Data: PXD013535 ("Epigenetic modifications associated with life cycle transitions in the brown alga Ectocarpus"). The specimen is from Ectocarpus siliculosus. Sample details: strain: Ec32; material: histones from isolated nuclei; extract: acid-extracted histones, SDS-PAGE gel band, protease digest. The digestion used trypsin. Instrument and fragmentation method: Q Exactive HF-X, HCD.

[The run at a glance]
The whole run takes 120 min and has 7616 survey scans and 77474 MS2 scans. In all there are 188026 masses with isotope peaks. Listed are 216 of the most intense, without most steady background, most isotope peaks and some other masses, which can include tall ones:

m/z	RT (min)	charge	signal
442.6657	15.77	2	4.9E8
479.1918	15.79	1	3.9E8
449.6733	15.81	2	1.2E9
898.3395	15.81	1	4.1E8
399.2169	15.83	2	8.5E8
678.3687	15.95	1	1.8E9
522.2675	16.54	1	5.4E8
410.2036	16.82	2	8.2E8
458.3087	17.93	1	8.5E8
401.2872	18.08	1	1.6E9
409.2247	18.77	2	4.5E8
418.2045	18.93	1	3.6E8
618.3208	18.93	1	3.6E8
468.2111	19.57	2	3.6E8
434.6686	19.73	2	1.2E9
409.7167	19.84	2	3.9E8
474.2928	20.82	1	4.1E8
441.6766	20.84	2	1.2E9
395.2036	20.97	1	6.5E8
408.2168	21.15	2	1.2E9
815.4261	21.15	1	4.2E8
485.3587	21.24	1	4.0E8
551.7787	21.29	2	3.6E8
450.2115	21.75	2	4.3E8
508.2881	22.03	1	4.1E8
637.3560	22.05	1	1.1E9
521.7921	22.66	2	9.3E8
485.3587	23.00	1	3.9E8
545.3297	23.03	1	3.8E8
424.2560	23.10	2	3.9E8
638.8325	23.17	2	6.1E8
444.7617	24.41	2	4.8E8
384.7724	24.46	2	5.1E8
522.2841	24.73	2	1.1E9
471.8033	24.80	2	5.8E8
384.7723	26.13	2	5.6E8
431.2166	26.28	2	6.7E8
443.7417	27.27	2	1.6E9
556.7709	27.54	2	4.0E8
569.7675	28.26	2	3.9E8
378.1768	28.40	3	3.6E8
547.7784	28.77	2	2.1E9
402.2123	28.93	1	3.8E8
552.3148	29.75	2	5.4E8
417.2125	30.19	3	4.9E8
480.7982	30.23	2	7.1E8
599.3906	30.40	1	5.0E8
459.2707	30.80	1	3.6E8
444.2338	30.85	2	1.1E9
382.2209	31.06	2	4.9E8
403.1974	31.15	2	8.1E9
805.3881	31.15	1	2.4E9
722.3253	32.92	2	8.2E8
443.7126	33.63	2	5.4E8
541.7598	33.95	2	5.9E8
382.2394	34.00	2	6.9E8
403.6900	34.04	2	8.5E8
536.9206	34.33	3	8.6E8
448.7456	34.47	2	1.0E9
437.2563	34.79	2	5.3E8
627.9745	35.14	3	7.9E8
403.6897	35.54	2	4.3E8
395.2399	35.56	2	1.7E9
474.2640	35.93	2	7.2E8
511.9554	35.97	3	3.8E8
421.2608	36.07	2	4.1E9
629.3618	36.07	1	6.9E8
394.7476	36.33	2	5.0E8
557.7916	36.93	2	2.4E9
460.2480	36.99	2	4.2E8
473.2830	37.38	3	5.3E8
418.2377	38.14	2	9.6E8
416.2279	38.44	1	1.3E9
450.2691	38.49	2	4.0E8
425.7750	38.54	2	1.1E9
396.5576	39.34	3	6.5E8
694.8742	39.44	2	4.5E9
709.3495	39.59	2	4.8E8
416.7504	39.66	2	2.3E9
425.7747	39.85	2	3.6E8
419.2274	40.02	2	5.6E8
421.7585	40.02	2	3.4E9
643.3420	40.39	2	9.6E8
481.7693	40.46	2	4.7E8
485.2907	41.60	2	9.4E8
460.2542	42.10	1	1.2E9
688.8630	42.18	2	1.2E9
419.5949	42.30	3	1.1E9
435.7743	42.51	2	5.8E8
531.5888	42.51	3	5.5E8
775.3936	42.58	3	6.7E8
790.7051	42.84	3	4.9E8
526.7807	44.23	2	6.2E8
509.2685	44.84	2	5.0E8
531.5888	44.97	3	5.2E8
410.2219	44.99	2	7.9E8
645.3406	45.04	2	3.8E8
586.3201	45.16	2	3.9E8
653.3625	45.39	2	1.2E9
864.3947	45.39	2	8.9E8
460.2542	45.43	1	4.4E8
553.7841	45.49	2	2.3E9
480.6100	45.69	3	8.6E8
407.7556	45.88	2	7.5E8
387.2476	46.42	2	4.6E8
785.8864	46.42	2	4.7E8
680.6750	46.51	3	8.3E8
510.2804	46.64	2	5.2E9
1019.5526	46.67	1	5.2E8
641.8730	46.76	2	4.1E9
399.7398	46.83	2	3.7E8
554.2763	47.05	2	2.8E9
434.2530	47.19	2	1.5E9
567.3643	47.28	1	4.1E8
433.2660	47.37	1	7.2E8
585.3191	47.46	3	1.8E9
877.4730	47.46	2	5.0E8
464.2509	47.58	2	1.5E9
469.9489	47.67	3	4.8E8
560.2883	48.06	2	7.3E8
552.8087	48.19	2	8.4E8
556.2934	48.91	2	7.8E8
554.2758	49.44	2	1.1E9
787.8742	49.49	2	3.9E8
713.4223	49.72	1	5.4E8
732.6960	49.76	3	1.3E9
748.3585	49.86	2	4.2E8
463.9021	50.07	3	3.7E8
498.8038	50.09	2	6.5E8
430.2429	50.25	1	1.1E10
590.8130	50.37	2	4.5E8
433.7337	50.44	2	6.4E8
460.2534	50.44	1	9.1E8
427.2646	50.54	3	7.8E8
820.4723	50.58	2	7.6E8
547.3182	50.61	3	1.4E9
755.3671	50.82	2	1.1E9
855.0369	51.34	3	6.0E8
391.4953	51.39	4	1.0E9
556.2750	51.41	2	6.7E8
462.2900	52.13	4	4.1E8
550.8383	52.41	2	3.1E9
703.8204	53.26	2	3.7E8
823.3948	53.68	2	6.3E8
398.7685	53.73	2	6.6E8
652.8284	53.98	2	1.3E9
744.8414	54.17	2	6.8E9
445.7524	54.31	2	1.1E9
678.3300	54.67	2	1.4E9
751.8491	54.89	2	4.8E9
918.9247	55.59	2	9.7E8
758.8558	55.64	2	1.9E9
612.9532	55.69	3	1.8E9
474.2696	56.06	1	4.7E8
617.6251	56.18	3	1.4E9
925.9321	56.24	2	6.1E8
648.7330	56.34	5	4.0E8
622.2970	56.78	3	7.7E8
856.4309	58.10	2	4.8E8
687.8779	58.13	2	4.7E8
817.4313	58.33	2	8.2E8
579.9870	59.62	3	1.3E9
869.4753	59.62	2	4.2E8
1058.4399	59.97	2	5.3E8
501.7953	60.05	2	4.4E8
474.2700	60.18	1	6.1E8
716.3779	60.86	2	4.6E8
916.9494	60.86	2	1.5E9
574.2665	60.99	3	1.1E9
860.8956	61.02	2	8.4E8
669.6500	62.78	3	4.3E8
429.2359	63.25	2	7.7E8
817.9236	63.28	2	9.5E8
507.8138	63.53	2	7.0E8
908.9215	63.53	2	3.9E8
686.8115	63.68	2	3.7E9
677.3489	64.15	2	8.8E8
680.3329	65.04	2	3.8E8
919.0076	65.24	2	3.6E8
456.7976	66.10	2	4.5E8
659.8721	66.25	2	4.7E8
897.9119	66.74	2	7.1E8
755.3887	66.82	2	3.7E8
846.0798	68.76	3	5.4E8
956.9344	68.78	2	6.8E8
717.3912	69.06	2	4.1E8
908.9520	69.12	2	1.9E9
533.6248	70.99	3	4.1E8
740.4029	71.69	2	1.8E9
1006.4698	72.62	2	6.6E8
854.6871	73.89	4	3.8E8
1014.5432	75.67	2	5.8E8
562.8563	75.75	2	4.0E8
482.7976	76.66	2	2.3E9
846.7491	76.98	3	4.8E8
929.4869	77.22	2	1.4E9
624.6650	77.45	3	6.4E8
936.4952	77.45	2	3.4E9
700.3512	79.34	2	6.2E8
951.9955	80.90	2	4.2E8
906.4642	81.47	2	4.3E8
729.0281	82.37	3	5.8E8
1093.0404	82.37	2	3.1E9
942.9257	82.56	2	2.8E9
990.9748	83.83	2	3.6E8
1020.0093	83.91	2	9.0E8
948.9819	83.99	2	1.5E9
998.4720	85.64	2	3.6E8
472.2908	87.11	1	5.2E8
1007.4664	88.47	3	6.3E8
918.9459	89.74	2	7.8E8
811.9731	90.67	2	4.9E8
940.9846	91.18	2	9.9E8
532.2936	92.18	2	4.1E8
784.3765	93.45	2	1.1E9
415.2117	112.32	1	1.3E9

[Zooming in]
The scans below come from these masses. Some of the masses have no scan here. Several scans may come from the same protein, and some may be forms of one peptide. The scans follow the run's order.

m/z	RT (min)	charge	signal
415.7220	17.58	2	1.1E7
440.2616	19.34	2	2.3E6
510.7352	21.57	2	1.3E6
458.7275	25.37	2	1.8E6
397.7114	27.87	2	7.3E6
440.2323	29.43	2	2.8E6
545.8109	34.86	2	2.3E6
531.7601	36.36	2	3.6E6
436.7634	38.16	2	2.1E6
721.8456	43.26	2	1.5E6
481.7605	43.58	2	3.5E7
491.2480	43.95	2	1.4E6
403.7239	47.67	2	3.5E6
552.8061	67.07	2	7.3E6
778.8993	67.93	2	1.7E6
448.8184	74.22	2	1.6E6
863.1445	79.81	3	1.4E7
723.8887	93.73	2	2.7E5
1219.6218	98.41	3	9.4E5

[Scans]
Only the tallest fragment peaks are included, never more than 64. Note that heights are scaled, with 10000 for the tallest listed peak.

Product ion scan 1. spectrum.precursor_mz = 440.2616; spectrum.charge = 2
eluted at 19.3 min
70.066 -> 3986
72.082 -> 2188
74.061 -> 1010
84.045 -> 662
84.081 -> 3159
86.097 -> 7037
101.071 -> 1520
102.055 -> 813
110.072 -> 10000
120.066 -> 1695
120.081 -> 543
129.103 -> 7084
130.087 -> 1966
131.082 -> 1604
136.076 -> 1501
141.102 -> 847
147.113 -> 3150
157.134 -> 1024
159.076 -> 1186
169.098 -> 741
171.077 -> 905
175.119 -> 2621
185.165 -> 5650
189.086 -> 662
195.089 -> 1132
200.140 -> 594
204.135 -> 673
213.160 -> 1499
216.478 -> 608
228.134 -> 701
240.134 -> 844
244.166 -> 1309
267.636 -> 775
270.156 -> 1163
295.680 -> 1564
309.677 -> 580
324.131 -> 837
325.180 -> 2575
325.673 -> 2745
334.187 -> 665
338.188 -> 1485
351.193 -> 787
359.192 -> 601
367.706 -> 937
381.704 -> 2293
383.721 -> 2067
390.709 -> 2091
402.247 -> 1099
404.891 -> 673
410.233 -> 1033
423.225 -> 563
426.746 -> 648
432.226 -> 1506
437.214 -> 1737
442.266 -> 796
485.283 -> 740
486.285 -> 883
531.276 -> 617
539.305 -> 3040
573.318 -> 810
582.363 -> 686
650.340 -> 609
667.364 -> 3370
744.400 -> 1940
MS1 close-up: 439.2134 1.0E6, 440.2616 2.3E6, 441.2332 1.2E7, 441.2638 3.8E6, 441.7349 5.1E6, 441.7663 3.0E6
Annotated peaks:
175.119	y1
402.247	y3
539.305	y4
270.156	y4²⁺
667.364	y5
334.187	y5²⁺
383.721	y6²⁺
213.160	b2
650.340	y5-NH3
325.673	y5-NH3²⁺
185.165	a2
72.082	Imm-V
84.045	Imm-Q-NH3
86.097	Imm-L/I
101.071	Imm-Q
110.072	Imm-H
Candidates, best first: {"IVQHNIR": "98%"}
Protein: PCI domain-containing protein (Esi_0013_0142, D8LEC4)

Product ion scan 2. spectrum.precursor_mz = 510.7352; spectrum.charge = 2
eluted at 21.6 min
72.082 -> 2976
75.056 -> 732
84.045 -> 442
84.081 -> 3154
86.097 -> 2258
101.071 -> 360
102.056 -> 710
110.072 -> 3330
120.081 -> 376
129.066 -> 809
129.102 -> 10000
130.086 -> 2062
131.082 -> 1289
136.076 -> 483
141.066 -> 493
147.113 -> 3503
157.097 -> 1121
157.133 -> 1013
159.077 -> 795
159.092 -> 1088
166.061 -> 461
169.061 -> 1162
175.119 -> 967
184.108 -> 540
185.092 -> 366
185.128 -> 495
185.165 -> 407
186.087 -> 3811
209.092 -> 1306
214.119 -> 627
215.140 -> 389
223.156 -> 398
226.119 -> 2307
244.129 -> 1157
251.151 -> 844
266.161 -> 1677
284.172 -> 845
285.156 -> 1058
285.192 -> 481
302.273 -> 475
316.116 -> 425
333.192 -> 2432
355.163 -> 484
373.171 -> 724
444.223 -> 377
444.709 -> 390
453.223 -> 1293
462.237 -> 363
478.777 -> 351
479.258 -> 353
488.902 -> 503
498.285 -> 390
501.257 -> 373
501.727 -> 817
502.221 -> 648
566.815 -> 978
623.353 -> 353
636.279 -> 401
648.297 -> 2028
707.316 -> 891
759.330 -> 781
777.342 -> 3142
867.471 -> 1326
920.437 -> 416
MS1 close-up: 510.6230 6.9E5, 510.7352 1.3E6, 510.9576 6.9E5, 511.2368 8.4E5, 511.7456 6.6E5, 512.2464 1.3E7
Annotated peaks:
147.113	y1
333.192	y2
462.237	y3
648.297	y5
777.342	y6
453.223	y7²⁺
244.129	b2
373.171	b3
129.102	y1-H2O
130.086	y1-NH3
444.223	y3-H2O
759.330	y6-H2O
444.709	y7-NH3²⁺
226.119	b2-H2O
355.163	b3-H2O
501.727	prec-H2O²⁺
502.221	prec-NH3²⁺
316.116	int. EGE
84.045	Imm-E-H2O
84.081	Imm-K-NH3
102.056	Imm-E
159.092	Imm-W
Candidates, best first: {"DKEGEEWK": "90%"}
Protein: PCI domain-containing protein (Esi_0013_0142, D8LEC4)
Another precursor seems to contribute: VGGVATDESGK [z=2] - b2 157.097, b3 214.119, y6 636.279, y7 707.316, y10 920.437

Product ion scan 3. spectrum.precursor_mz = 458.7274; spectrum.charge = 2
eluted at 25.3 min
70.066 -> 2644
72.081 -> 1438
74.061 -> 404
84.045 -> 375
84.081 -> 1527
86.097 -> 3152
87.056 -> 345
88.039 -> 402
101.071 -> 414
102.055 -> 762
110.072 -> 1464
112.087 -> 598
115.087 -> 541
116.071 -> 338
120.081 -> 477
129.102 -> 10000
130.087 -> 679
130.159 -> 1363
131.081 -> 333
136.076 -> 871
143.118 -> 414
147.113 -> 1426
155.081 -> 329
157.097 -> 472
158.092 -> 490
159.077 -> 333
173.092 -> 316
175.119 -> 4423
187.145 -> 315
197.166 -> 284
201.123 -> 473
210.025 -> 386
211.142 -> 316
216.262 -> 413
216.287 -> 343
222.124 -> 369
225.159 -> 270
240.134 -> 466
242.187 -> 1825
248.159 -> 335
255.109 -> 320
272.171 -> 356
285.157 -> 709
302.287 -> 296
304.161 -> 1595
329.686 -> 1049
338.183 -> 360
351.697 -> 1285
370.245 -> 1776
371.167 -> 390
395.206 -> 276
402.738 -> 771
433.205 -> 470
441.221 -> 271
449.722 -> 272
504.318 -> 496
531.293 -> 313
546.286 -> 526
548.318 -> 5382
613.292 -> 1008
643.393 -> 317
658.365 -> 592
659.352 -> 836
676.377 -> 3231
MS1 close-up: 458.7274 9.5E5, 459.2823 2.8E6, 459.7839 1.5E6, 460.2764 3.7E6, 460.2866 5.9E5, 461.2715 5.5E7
Annotated peaks:
175.119	y1
304.161	y2
433.205	y3
546.286	y4
351.697	y5²⁺
371.167	b3
613.292	b5
158.092	y1-NH3
449.722	prec-H2O²⁺
84.045	Imm-E-H2O
86.097	Imm-L/I
88.039	Imm-D
102.055	Imm-E
112.087	Imm-R-NH3
Candidates, best first: {"[Acetyl]-GDRLEER": "99%"}
Protein: PCI domain-containing protein (Esi_0013_0142, D8LEC4)

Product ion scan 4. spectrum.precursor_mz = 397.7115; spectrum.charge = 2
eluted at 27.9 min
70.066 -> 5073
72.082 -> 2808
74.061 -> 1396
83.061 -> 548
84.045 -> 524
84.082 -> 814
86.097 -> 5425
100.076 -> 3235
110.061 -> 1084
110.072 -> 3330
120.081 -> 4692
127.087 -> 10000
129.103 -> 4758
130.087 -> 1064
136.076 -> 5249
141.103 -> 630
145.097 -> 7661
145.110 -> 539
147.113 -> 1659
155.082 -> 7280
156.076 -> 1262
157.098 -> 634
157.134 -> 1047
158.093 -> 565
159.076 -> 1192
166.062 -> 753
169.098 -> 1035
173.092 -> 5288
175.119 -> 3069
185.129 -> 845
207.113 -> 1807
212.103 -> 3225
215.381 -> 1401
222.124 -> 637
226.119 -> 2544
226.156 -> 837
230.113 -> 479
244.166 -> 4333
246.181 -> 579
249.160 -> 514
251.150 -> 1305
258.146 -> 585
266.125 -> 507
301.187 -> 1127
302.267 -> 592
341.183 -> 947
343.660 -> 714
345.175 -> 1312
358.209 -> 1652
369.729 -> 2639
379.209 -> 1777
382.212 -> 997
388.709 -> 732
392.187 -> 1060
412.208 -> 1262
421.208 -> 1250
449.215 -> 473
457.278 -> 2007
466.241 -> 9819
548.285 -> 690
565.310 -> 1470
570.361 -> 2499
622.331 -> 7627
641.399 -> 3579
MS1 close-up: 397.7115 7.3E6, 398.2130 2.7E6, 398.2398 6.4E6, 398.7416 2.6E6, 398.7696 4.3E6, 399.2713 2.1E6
Annotated peaks:
175.119	y1
379.209	y3
466.241	y4
565.310	y5
622.331	y6
173.092	b2
230.113	b3
158.093	y1-NH3
449.215	y4-NH3
548.285	y5-NH3
155.082	b2-H2O
212.103	b3-H2O
145.097	a2
388.709	prec-H2O²⁺
258.146	int. TGV
345.175	int. TGVS
72.082	Imm-V
74.061	Imm-T
120.081	Imm-F
Candidates, best first: {"ATGVSGFR": "99%"}
Protein: 50S ribosomal protein L34 (rpl34, D1J780)

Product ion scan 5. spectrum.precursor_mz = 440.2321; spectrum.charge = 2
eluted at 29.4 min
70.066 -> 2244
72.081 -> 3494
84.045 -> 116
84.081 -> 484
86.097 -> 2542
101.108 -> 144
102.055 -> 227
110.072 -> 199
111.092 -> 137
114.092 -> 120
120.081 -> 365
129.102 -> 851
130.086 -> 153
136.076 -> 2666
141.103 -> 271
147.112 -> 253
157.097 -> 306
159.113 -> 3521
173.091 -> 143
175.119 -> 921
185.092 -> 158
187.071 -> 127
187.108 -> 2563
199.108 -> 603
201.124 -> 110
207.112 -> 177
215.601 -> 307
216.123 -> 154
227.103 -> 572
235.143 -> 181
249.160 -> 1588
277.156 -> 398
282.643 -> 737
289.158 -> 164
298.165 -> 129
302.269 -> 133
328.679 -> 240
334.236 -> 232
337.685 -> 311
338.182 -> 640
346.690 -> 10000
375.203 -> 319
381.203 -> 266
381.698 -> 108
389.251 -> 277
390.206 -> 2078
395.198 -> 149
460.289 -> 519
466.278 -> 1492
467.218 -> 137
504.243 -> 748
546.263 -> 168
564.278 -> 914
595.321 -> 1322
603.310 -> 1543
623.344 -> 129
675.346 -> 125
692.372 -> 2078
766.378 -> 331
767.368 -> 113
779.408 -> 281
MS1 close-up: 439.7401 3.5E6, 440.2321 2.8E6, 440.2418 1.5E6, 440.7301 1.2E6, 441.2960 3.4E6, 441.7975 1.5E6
Annotated peaks:
175.119	y1
375.203	y3
504.243	y4
603.310	y5
766.378	y6
277.156	b2
249.160	a2
72.081	Imm-V
84.045	Imm-E-H2O
86.097	Imm-L/I
102.055	Imm-E
136.076	Imm-Y
Candidates, best first: {"IYVEAER": "98%"}
Protein: PCI domain-containing protein (Esi_0013_0142, D8LEC4)

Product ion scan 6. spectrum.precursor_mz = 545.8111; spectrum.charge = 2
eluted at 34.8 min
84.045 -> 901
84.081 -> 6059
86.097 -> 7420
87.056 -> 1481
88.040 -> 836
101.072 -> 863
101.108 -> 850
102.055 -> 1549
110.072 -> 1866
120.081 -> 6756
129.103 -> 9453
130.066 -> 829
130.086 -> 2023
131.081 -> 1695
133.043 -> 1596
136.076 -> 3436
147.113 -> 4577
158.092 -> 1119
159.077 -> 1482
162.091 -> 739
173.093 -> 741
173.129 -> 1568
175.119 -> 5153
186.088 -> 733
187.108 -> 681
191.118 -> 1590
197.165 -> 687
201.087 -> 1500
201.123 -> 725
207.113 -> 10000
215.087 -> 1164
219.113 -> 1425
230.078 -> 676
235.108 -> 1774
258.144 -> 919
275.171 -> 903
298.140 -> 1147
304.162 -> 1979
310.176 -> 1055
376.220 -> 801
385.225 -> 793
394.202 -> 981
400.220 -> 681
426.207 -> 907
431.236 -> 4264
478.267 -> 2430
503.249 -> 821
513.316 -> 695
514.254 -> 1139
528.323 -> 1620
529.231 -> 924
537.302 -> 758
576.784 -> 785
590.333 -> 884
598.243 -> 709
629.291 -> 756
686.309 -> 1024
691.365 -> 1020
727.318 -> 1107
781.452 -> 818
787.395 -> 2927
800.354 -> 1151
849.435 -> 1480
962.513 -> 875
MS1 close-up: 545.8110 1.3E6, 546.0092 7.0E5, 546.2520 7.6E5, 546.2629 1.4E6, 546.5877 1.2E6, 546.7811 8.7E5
Annotated peaks:
147.113	y1
310.176	y2
478.267	y4
849.435	y7
962.513	y8
781.452	b7
129.103	y1-H2O
130.086	y1-NH3
101.108	a1
537.302	prec-NH3²⁺
84.045	Imm-E-H2O
84.081	Imm-K-NH3
86.097	Imm-L/I
102.055	Imm-E
136.076	Imm-Y
Candidates, best first: {"KLEELPAYK": "99%"}
Protein: PCI domain-containing protein (Esi_0013_0142, D8LEC4)

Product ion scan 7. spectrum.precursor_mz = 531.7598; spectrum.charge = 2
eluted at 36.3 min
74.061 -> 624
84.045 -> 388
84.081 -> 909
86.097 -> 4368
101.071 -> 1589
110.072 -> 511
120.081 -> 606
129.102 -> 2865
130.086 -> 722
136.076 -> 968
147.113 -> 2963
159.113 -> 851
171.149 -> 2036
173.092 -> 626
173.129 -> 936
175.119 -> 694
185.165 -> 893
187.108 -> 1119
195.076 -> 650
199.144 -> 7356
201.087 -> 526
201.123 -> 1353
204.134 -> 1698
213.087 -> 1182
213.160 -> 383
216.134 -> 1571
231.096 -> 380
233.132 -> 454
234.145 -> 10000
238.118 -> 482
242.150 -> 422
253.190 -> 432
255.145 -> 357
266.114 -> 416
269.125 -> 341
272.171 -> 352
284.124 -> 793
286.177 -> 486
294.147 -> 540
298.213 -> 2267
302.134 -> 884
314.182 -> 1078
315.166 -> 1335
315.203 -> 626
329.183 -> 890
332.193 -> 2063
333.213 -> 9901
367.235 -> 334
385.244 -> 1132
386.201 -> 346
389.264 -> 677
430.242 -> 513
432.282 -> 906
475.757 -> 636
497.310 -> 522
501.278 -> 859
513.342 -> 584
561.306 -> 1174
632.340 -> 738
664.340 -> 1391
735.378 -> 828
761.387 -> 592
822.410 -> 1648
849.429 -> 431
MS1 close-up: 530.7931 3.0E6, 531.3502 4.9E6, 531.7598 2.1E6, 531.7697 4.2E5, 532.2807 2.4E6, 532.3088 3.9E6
Annotated peaks:
147.113	y1
632.340	y5
761.387	y6
231.096	b2
302.134	b3
129.102	y1-H2O
130.086	y1-NH3
201.123	y2-NH3
213.087	b2-H2O
284.124	b3-H2O
74.061	a1
84.045	Imm-E-H2O
84.081	Imm-K-NH3
86.097	Imm-L/I
Candidates, best first: {"TEAELDWAK": "99%"}
Protein: Uncharacterized protein (Esi_0281_0033, D8LK70)
Another precursor seems to contribute: GAISAYASAPR [z=2] - y1 175.119, b3 242.150, y2 272.171, b4 329.183, y4 430.242, y5 501.278, y6 664.340, y7 735.378, y8 822.410

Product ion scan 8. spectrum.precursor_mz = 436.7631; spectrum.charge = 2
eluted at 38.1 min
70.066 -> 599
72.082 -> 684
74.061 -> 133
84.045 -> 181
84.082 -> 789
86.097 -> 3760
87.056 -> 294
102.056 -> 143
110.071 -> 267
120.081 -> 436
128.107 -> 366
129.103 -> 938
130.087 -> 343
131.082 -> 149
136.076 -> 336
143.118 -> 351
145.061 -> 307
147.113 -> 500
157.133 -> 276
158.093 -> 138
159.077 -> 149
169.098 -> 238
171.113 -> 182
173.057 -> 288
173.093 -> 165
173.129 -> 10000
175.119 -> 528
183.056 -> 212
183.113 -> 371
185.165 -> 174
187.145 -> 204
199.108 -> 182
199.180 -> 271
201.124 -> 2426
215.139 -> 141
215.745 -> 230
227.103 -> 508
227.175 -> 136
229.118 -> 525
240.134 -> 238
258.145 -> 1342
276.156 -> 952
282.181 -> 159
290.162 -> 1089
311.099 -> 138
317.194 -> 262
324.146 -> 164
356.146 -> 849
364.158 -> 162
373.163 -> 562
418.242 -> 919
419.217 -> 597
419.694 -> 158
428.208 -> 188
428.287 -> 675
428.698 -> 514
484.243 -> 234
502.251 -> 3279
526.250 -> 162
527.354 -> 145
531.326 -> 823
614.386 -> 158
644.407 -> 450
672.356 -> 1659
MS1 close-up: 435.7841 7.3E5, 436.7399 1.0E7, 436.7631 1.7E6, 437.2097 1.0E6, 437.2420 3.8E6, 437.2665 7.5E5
Annotated peaks:
175.119	y1
317.194	y3
418.242	y4
531.326	y5
644.407	y6
229.118	b2
158.093	y1-NH3
102.056	a1
201.124	a2
72.082	Imm-V
74.061	Imm-T
84.045	Imm-E-H2O
86.097	Imm-L/I
Candidates, best first: {"EVILTAAR": "70%", "DLILATAR": "5%"}
The fragments do not clearly separate these candidates.
Protein: PCI domain-containing protein (Esi_0013_0142, D8LEC4), if the peptide is right

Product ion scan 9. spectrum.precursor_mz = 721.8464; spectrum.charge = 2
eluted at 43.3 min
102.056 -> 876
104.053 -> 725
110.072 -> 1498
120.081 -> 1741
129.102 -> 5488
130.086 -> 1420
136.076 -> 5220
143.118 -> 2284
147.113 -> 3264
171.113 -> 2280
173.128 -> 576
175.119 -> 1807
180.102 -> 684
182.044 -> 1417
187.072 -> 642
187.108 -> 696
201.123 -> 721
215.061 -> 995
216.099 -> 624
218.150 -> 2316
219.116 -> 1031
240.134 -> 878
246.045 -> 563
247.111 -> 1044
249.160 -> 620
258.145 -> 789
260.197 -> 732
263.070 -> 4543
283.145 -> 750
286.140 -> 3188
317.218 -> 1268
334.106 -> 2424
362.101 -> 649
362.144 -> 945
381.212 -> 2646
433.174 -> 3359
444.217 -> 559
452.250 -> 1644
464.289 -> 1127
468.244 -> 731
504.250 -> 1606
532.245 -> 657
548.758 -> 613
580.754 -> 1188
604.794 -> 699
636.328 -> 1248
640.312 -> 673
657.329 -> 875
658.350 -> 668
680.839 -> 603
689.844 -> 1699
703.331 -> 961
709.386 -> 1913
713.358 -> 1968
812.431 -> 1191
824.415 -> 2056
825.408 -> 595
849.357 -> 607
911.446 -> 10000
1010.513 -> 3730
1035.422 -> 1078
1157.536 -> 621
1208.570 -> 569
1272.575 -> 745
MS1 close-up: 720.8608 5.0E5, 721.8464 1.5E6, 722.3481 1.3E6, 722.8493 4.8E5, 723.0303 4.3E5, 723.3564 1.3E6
Annotated peaks:
147.113	y1
218.150	y2
381.212	y3
452.250	y4
709.386	y7
824.415	y8
911.446	y9
1010.513	y10
1272.575	y12
171.113	b2
286.140	b3
433.174	b4
532.245	b5
129.102	y1-H2O
130.086	y1-NH3
201.123	y2-NH3
468.244	b5-CH4SO
143.118	a2
258.145	a3
504.250	a5
689.844	prec-CH4SO²⁺
187.072	int. AD
187.108	int. VS
219.116	int. M[Oxidation]V-CO
247.111	int. M[Oxidation]V
263.070	int. DM[Oxidation]
334.106	int. ADM[Oxidation]
104.053	Imm-M
136.076	Imm-Y
Candidates, best first: {"VADM[Oxidation]VSDGSLAYAK": "99%"}
Protein: PCI domain-containing protein (Esi_0013_0142, D8LEC4)
Another precursor seems to contribute: KNNVAADVVSMGETDDNQEK [z=3] - b7 713.358, b8 812.431, y7 849.357, y9 1035.422

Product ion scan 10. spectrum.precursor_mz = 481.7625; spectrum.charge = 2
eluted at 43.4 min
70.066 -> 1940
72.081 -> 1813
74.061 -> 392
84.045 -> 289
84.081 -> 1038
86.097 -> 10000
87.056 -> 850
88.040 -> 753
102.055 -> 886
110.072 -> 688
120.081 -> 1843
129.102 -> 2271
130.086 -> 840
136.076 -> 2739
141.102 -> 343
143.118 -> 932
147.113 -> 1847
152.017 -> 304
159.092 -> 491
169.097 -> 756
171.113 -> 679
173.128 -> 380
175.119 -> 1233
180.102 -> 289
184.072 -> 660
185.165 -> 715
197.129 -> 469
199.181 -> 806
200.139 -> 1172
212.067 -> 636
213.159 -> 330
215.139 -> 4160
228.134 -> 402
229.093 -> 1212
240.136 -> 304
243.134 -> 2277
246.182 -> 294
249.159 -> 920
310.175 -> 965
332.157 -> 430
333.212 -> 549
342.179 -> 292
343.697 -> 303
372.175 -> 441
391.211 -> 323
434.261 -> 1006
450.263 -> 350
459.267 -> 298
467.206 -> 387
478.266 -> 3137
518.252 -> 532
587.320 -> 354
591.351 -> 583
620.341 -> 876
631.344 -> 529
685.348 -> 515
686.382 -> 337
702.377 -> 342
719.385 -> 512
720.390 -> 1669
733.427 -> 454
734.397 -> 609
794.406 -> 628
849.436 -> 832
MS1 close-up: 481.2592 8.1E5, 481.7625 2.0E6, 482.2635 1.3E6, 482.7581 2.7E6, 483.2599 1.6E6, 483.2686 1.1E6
Against scan 6, this peptide measures about 128.10 Da lighter. Recurring here: scan 6's y1, y2, y4 and y7.
Annotated peaks:
147.113	y1
310.175	y2
478.266	y4
591.351	y5
720.390	y6
849.436	y7
243.134	b2
372.175	b3
129.102	y1-H2O
130.086	y1-NH3
702.377	y6-H2O
215.139	a2
141.102	int. PA-CO
169.097	int. PA
70.066	Imm-P
84.045	Imm-E-H2O
84.081	Imm-K-NH3
86.097	Imm-L/I
102.055	Imm-E
136.076	Imm-Y
Candidates, best first: {"LEELPAYK": "99%"}
Protein: PCI domain-containing protein (Esi_0013_0142, D8LEC4)
Another precursor seems to contribute: NNLWTSVK [z=2] - b2 229.093, y2 246.182, y3 333.212, b3 342.179, y4 434.261, y5 620.341, y6 733.427

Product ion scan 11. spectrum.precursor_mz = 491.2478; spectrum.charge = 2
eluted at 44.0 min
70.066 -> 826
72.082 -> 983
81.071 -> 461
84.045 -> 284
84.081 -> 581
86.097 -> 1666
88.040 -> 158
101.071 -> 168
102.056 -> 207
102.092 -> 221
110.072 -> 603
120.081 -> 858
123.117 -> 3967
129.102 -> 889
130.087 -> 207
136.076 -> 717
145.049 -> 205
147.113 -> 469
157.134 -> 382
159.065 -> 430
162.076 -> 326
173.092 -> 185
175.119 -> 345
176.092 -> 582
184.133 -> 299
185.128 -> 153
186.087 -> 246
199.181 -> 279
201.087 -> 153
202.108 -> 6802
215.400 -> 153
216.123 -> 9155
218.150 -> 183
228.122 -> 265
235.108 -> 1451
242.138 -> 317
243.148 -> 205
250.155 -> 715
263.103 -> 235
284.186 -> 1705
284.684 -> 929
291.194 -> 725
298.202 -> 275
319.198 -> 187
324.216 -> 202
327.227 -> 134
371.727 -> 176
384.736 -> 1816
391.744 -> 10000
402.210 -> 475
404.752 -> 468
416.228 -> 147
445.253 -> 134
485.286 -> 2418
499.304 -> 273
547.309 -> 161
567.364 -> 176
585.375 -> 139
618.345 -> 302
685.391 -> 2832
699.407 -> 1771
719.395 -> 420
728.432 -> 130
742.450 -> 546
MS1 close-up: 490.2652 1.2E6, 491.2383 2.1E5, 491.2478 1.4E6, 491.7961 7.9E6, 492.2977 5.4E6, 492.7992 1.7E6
Annotated peaks:
147.113	y1
218.150	y2
319.198	y3
547.309	y5
618.345	y6
719.395	y7
263.103	b2
129.102	y1-H2O
130.087	y1-NH3
88.040	a1
235.108	a2
72.082	Imm-V
84.045	Imm-E-H2O
84.081	Imm-K-NH3
102.056	Imm-E
120.081	Imm-F
Candidates, best first: {"DFTAEVTAK": "90%"}
Protein: PCI domain-containing protein (Esi_0013_0142, D8LEC4)

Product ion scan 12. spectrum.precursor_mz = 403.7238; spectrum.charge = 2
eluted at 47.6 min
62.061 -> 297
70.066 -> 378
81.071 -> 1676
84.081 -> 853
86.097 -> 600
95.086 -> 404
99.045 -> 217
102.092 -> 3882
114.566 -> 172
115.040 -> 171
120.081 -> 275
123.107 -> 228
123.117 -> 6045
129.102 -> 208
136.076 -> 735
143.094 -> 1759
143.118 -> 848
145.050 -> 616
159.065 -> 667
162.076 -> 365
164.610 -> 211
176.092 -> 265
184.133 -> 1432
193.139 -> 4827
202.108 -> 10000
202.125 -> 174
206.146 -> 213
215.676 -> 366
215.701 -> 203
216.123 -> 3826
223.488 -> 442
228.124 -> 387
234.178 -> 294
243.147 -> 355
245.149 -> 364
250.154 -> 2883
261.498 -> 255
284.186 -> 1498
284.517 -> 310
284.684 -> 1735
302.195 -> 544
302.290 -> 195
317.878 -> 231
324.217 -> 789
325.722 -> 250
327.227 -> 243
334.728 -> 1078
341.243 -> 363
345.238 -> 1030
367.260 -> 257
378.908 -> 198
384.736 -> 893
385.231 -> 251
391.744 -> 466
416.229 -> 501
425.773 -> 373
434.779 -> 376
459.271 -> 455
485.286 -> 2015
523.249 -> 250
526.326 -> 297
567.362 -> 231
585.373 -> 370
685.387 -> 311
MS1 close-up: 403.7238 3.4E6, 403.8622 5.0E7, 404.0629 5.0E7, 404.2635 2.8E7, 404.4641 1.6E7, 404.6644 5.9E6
Annotated peaks:
523.249	y4
129.102	y1-H2O
143.118	a2
84.081	Imm-K-NH3
86.097	Imm-L/I
120.081	Imm-F
Candidates, best first: {"GIINFDK": "60%"}
Protein: PCI domain-containing protein (Esi_0013_0142, D8LEC4), if the peptide is right

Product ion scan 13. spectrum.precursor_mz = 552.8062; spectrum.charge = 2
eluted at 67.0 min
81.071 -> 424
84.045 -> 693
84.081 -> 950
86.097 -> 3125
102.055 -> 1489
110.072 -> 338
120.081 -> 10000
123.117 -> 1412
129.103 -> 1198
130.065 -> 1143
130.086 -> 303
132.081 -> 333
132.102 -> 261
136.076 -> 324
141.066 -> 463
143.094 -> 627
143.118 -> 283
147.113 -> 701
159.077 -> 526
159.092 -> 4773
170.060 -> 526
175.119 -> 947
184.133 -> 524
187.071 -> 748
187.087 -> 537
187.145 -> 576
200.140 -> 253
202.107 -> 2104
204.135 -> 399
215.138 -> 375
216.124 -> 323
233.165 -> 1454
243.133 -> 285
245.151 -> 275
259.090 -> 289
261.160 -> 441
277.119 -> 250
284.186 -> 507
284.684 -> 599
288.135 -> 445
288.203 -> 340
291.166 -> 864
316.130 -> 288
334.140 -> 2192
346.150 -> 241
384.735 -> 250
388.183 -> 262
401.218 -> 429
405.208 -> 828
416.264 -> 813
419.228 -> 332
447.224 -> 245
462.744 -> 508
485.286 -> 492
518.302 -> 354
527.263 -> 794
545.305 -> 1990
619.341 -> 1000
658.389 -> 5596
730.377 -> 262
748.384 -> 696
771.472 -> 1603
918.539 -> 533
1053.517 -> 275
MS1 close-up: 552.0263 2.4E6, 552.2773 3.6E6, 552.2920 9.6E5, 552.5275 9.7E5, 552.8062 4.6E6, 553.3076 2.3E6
Annotated peaks:
175.119	y1
288.203	y2
416.264	y3
545.305	y4
658.389	y5
771.472	y6
918.539	y7
187.071	b2
334.140	b3
447.224	b4
316.130	b3-H2O
159.077	a2
419.228	a4
215.138	int. LE-CO
233.165	int. FI-CO
243.133	int. LE
261.160	int. FI
84.045	Imm-E-H2O
86.097	Imm-L/I
102.055	Imm-E
120.081	Imm-F
Candidates, best first: {"ADFILEQIR": "99%"}
Protein: PCI domain-containing protein (Esi_0013_0142, D8LEC4)

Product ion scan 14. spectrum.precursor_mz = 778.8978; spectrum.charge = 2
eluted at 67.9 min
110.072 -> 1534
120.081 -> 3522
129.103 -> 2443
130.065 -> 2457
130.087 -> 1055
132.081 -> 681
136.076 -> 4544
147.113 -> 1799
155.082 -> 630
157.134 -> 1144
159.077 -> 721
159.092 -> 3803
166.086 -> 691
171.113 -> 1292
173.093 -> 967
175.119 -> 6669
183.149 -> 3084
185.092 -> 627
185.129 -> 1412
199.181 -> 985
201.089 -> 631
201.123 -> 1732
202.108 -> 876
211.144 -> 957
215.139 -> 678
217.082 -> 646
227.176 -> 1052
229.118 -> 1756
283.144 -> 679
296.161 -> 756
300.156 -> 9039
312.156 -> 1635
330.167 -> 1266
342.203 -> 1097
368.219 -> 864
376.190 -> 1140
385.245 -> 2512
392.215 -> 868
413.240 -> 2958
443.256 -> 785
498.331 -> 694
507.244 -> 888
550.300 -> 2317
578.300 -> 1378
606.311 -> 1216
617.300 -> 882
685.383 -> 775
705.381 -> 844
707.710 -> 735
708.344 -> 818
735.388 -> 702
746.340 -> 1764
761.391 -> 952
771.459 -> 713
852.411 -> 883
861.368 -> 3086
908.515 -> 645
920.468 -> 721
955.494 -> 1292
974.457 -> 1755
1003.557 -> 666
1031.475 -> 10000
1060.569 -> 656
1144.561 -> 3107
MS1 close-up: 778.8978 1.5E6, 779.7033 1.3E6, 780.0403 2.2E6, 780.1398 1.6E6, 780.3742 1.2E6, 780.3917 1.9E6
Annotated peaks:
175.119	y1
617.300	y5
746.340	y6
861.368	y7
974.457	y8
1031.475	y9
1144.561	y10
185.129	b2
300.156	b3
413.240	b4
157.134	a2
385.245	a4
342.203	int. DLL
Candidates, best first: {"LADLLGLDENQAER": "99%"}
Protein: PCI domain-containing protein (Esi_0013_0142, D8LEC4)

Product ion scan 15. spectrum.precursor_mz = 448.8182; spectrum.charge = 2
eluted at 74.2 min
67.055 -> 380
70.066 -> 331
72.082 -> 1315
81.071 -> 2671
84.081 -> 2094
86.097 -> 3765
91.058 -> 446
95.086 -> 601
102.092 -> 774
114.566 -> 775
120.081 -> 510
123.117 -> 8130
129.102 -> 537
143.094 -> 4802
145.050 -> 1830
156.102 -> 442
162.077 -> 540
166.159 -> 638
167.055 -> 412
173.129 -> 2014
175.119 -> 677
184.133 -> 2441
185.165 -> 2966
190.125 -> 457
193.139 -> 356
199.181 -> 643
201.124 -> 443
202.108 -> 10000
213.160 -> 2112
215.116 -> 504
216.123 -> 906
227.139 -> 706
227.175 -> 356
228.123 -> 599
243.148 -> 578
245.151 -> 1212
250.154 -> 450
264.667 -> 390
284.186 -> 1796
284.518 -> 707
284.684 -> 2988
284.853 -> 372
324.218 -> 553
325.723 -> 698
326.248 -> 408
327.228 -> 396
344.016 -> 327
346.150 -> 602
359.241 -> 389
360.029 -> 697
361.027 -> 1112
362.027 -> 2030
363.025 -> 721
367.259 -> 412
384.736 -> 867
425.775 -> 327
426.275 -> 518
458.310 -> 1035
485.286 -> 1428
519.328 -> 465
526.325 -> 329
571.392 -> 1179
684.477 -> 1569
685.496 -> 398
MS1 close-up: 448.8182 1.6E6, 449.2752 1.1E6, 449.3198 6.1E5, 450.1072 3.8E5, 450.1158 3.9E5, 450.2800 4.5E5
Annotated peaks:
175.119	y1
359.241	y3
458.310	y4
571.392	y5
684.477	y6
213.160	b2
326.248	b3
185.165	a2
72.082	Imm-V
86.097	Imm-L/I
Candidates, best first: {"VLLLVALR": "98%"}
Protein: PCI domain-containing protein (Esi_0013_0142, D8LEC4)

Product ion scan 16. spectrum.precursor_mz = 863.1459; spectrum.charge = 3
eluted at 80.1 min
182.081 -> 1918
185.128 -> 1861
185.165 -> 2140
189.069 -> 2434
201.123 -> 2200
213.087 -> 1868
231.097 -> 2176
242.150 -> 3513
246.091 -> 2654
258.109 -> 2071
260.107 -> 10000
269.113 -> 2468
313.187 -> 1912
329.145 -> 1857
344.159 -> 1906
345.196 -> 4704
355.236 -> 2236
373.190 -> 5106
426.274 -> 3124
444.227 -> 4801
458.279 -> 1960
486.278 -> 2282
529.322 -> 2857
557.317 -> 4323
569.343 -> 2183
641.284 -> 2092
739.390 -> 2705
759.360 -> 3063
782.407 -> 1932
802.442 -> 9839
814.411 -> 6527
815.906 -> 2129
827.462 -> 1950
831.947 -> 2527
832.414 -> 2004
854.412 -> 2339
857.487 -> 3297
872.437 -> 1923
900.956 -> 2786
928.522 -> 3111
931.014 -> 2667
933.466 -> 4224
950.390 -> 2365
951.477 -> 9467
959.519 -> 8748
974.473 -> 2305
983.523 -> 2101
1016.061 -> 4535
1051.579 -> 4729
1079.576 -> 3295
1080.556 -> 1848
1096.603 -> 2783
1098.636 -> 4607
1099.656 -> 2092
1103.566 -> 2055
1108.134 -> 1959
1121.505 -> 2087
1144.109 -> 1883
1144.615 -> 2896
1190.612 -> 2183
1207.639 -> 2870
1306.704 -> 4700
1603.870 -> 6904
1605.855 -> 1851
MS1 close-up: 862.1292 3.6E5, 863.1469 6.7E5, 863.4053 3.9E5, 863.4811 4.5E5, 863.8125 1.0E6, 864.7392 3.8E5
Annotated peaks: none made
Candidates, best first: unassigned

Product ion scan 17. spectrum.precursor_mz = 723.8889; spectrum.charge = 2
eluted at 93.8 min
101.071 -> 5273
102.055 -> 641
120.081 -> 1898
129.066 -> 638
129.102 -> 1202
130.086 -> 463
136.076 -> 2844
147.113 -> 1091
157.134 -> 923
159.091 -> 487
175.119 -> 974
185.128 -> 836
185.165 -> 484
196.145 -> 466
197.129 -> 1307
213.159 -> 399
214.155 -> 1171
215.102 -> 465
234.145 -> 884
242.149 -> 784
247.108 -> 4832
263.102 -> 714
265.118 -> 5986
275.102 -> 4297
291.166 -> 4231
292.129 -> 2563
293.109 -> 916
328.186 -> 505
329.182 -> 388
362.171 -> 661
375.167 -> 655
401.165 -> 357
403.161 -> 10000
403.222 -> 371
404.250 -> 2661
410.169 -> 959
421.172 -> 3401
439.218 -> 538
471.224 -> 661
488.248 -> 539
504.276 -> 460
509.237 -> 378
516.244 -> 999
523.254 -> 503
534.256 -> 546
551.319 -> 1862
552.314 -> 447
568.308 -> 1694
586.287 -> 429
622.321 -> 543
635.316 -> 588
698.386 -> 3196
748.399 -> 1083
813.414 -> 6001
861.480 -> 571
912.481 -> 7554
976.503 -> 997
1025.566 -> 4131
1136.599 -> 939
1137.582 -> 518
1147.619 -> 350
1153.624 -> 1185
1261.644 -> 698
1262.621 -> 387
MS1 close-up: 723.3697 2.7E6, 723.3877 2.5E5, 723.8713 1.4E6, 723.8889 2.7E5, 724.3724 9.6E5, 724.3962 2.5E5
Annotated peaks:
175.119	y1
504.276	y4
635.316	y5
748.399	y6
861.480	y7
976.503	y8
1261.644	y11
185.128	b2
622.321	y11-H2O²⁺
157.134	a2
102.055	Imm-E
Candidates, best first: {"LADGLDIIMSLER at M+1": "85%"}
Protein: PCI domain-containing protein (Esi_0013_0142, D8LEC4)

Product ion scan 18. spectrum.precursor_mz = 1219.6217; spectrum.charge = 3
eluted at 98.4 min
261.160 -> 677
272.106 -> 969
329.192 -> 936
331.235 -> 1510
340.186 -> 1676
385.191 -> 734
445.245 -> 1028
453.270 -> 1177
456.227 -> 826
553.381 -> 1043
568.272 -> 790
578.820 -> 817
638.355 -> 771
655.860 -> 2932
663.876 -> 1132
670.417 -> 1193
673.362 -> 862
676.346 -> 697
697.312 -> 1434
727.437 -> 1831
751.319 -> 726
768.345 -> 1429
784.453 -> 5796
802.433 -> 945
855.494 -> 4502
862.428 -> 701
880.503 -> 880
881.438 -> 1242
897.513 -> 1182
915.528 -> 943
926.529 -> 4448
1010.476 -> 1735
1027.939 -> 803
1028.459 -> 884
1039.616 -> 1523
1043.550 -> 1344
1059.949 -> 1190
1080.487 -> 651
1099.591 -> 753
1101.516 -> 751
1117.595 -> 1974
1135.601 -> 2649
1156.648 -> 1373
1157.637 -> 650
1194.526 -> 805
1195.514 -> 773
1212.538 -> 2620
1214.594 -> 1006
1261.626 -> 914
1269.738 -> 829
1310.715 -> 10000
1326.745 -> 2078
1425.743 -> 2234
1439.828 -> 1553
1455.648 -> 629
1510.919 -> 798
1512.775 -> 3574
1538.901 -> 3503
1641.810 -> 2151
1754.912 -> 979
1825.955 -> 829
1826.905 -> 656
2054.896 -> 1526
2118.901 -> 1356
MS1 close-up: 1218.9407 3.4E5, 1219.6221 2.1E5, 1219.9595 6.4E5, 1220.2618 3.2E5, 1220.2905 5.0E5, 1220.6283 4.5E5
Annotated peaks:
331.235	y3
670.417	y6
727.437	y7
784.453	y8
855.494	y9
926.529	y10
1039.616	y11
1310.715	y13
655.860	y13²⁺
1425.743	y14
1512.775	y15
1641.810	y16
1754.912	y17
1825.955	y18
1261.626	y24²⁺
261.160	b2
802.433	b7
915.528	b8
1135.601	b10
445.245	b4-H2O
897.513	b8-H2O
1117.595	b10-H2O
272.106	int. PC[Propionamide]
340.186	int. PEI
385.191	int. PC[Propionamide]L
453.270	int. PEII
456.227	int. PC[Propionamide]LA
568.272	int. PVENQ
697.312	int. PVENQE
Candidates, best first: {"LFTTPEIIGYPVENQEALESDPC[Propionamide]LAAGGPELLAK": "75%"}
Protein: PCI domain-containing protein (Esi_0013_0142, D8LEC4), if the peptide is right

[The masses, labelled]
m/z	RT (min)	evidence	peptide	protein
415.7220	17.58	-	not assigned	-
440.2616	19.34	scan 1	IVQHNIR	PCI domain-containing protein (D8LEC4)
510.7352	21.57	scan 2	DKEGEEWK	PCI domain-containing protein (D8LEC4)
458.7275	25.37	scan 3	[Acetyl]-GDRLEER	PCI domain-containing protein (D8LEC4)
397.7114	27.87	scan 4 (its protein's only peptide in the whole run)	ATGVSGFR	rpl34 (rests on one peptide)
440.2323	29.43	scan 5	IYVEAER	PCI domain-containing protein (D8LEC4)
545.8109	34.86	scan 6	KLEELPAYK	PCI domain-containing protein (D8LEC4)
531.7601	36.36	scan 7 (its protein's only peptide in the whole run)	TEAELDWAK	Uncharacterized protein (D8LK70) (rests on one peptide)
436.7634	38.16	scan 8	EVILTAAR (uncertain)	PCI domain-containing protein (D8LEC4), if the peptide is right
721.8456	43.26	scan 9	VADM[Oxidation]VSDGSLAYAK	PCI domain-containing protein (D8LEC4)
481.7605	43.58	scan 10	LEELPAYK	PCI domain-containing protein (D8LEC4)
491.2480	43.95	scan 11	DFTAEVTAK	PCI domain-containing protein (D8LEC4)
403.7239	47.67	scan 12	GIINFDK (uncertain)	PCI domain-containing protein (D8LEC4), if the peptide is right
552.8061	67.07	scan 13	ADFILEQIR	PCI domain-containing protein (D8LEC4)
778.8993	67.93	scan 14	LADLLGLDENQAER	PCI domain-containing protein (D8LEC4)
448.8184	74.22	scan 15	VLLLVALR	PCI domain-containing protein (D8LEC4)
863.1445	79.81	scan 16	not assigned	-
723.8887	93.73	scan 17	LADGLDIIMSLER at M+1	PCI domain-containing protein (D8LEC4)
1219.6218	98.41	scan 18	LFTTPEIIGYPVENQEALESDPC[Propionamide]LAAGGPELLAK (uncertain)	PCI domain-containing protein (D8LEC4), if the peptide is right

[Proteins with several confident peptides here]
- Scans 1, 2, 3, 5, 6, 9, 10, 11, 13, 14, 15 and 17: 12 peptides of PCI domain-containing protein (Esi_0013_0142, D8LEC4). These scans cover residues 2-8, 10-18, 31-43, 113-120, 127-133, 174-182, 249-256, 287-295, 342-348, 362-375 and 377-390 of its 441 residues. Scans 8, 12 and 18 may belong here too.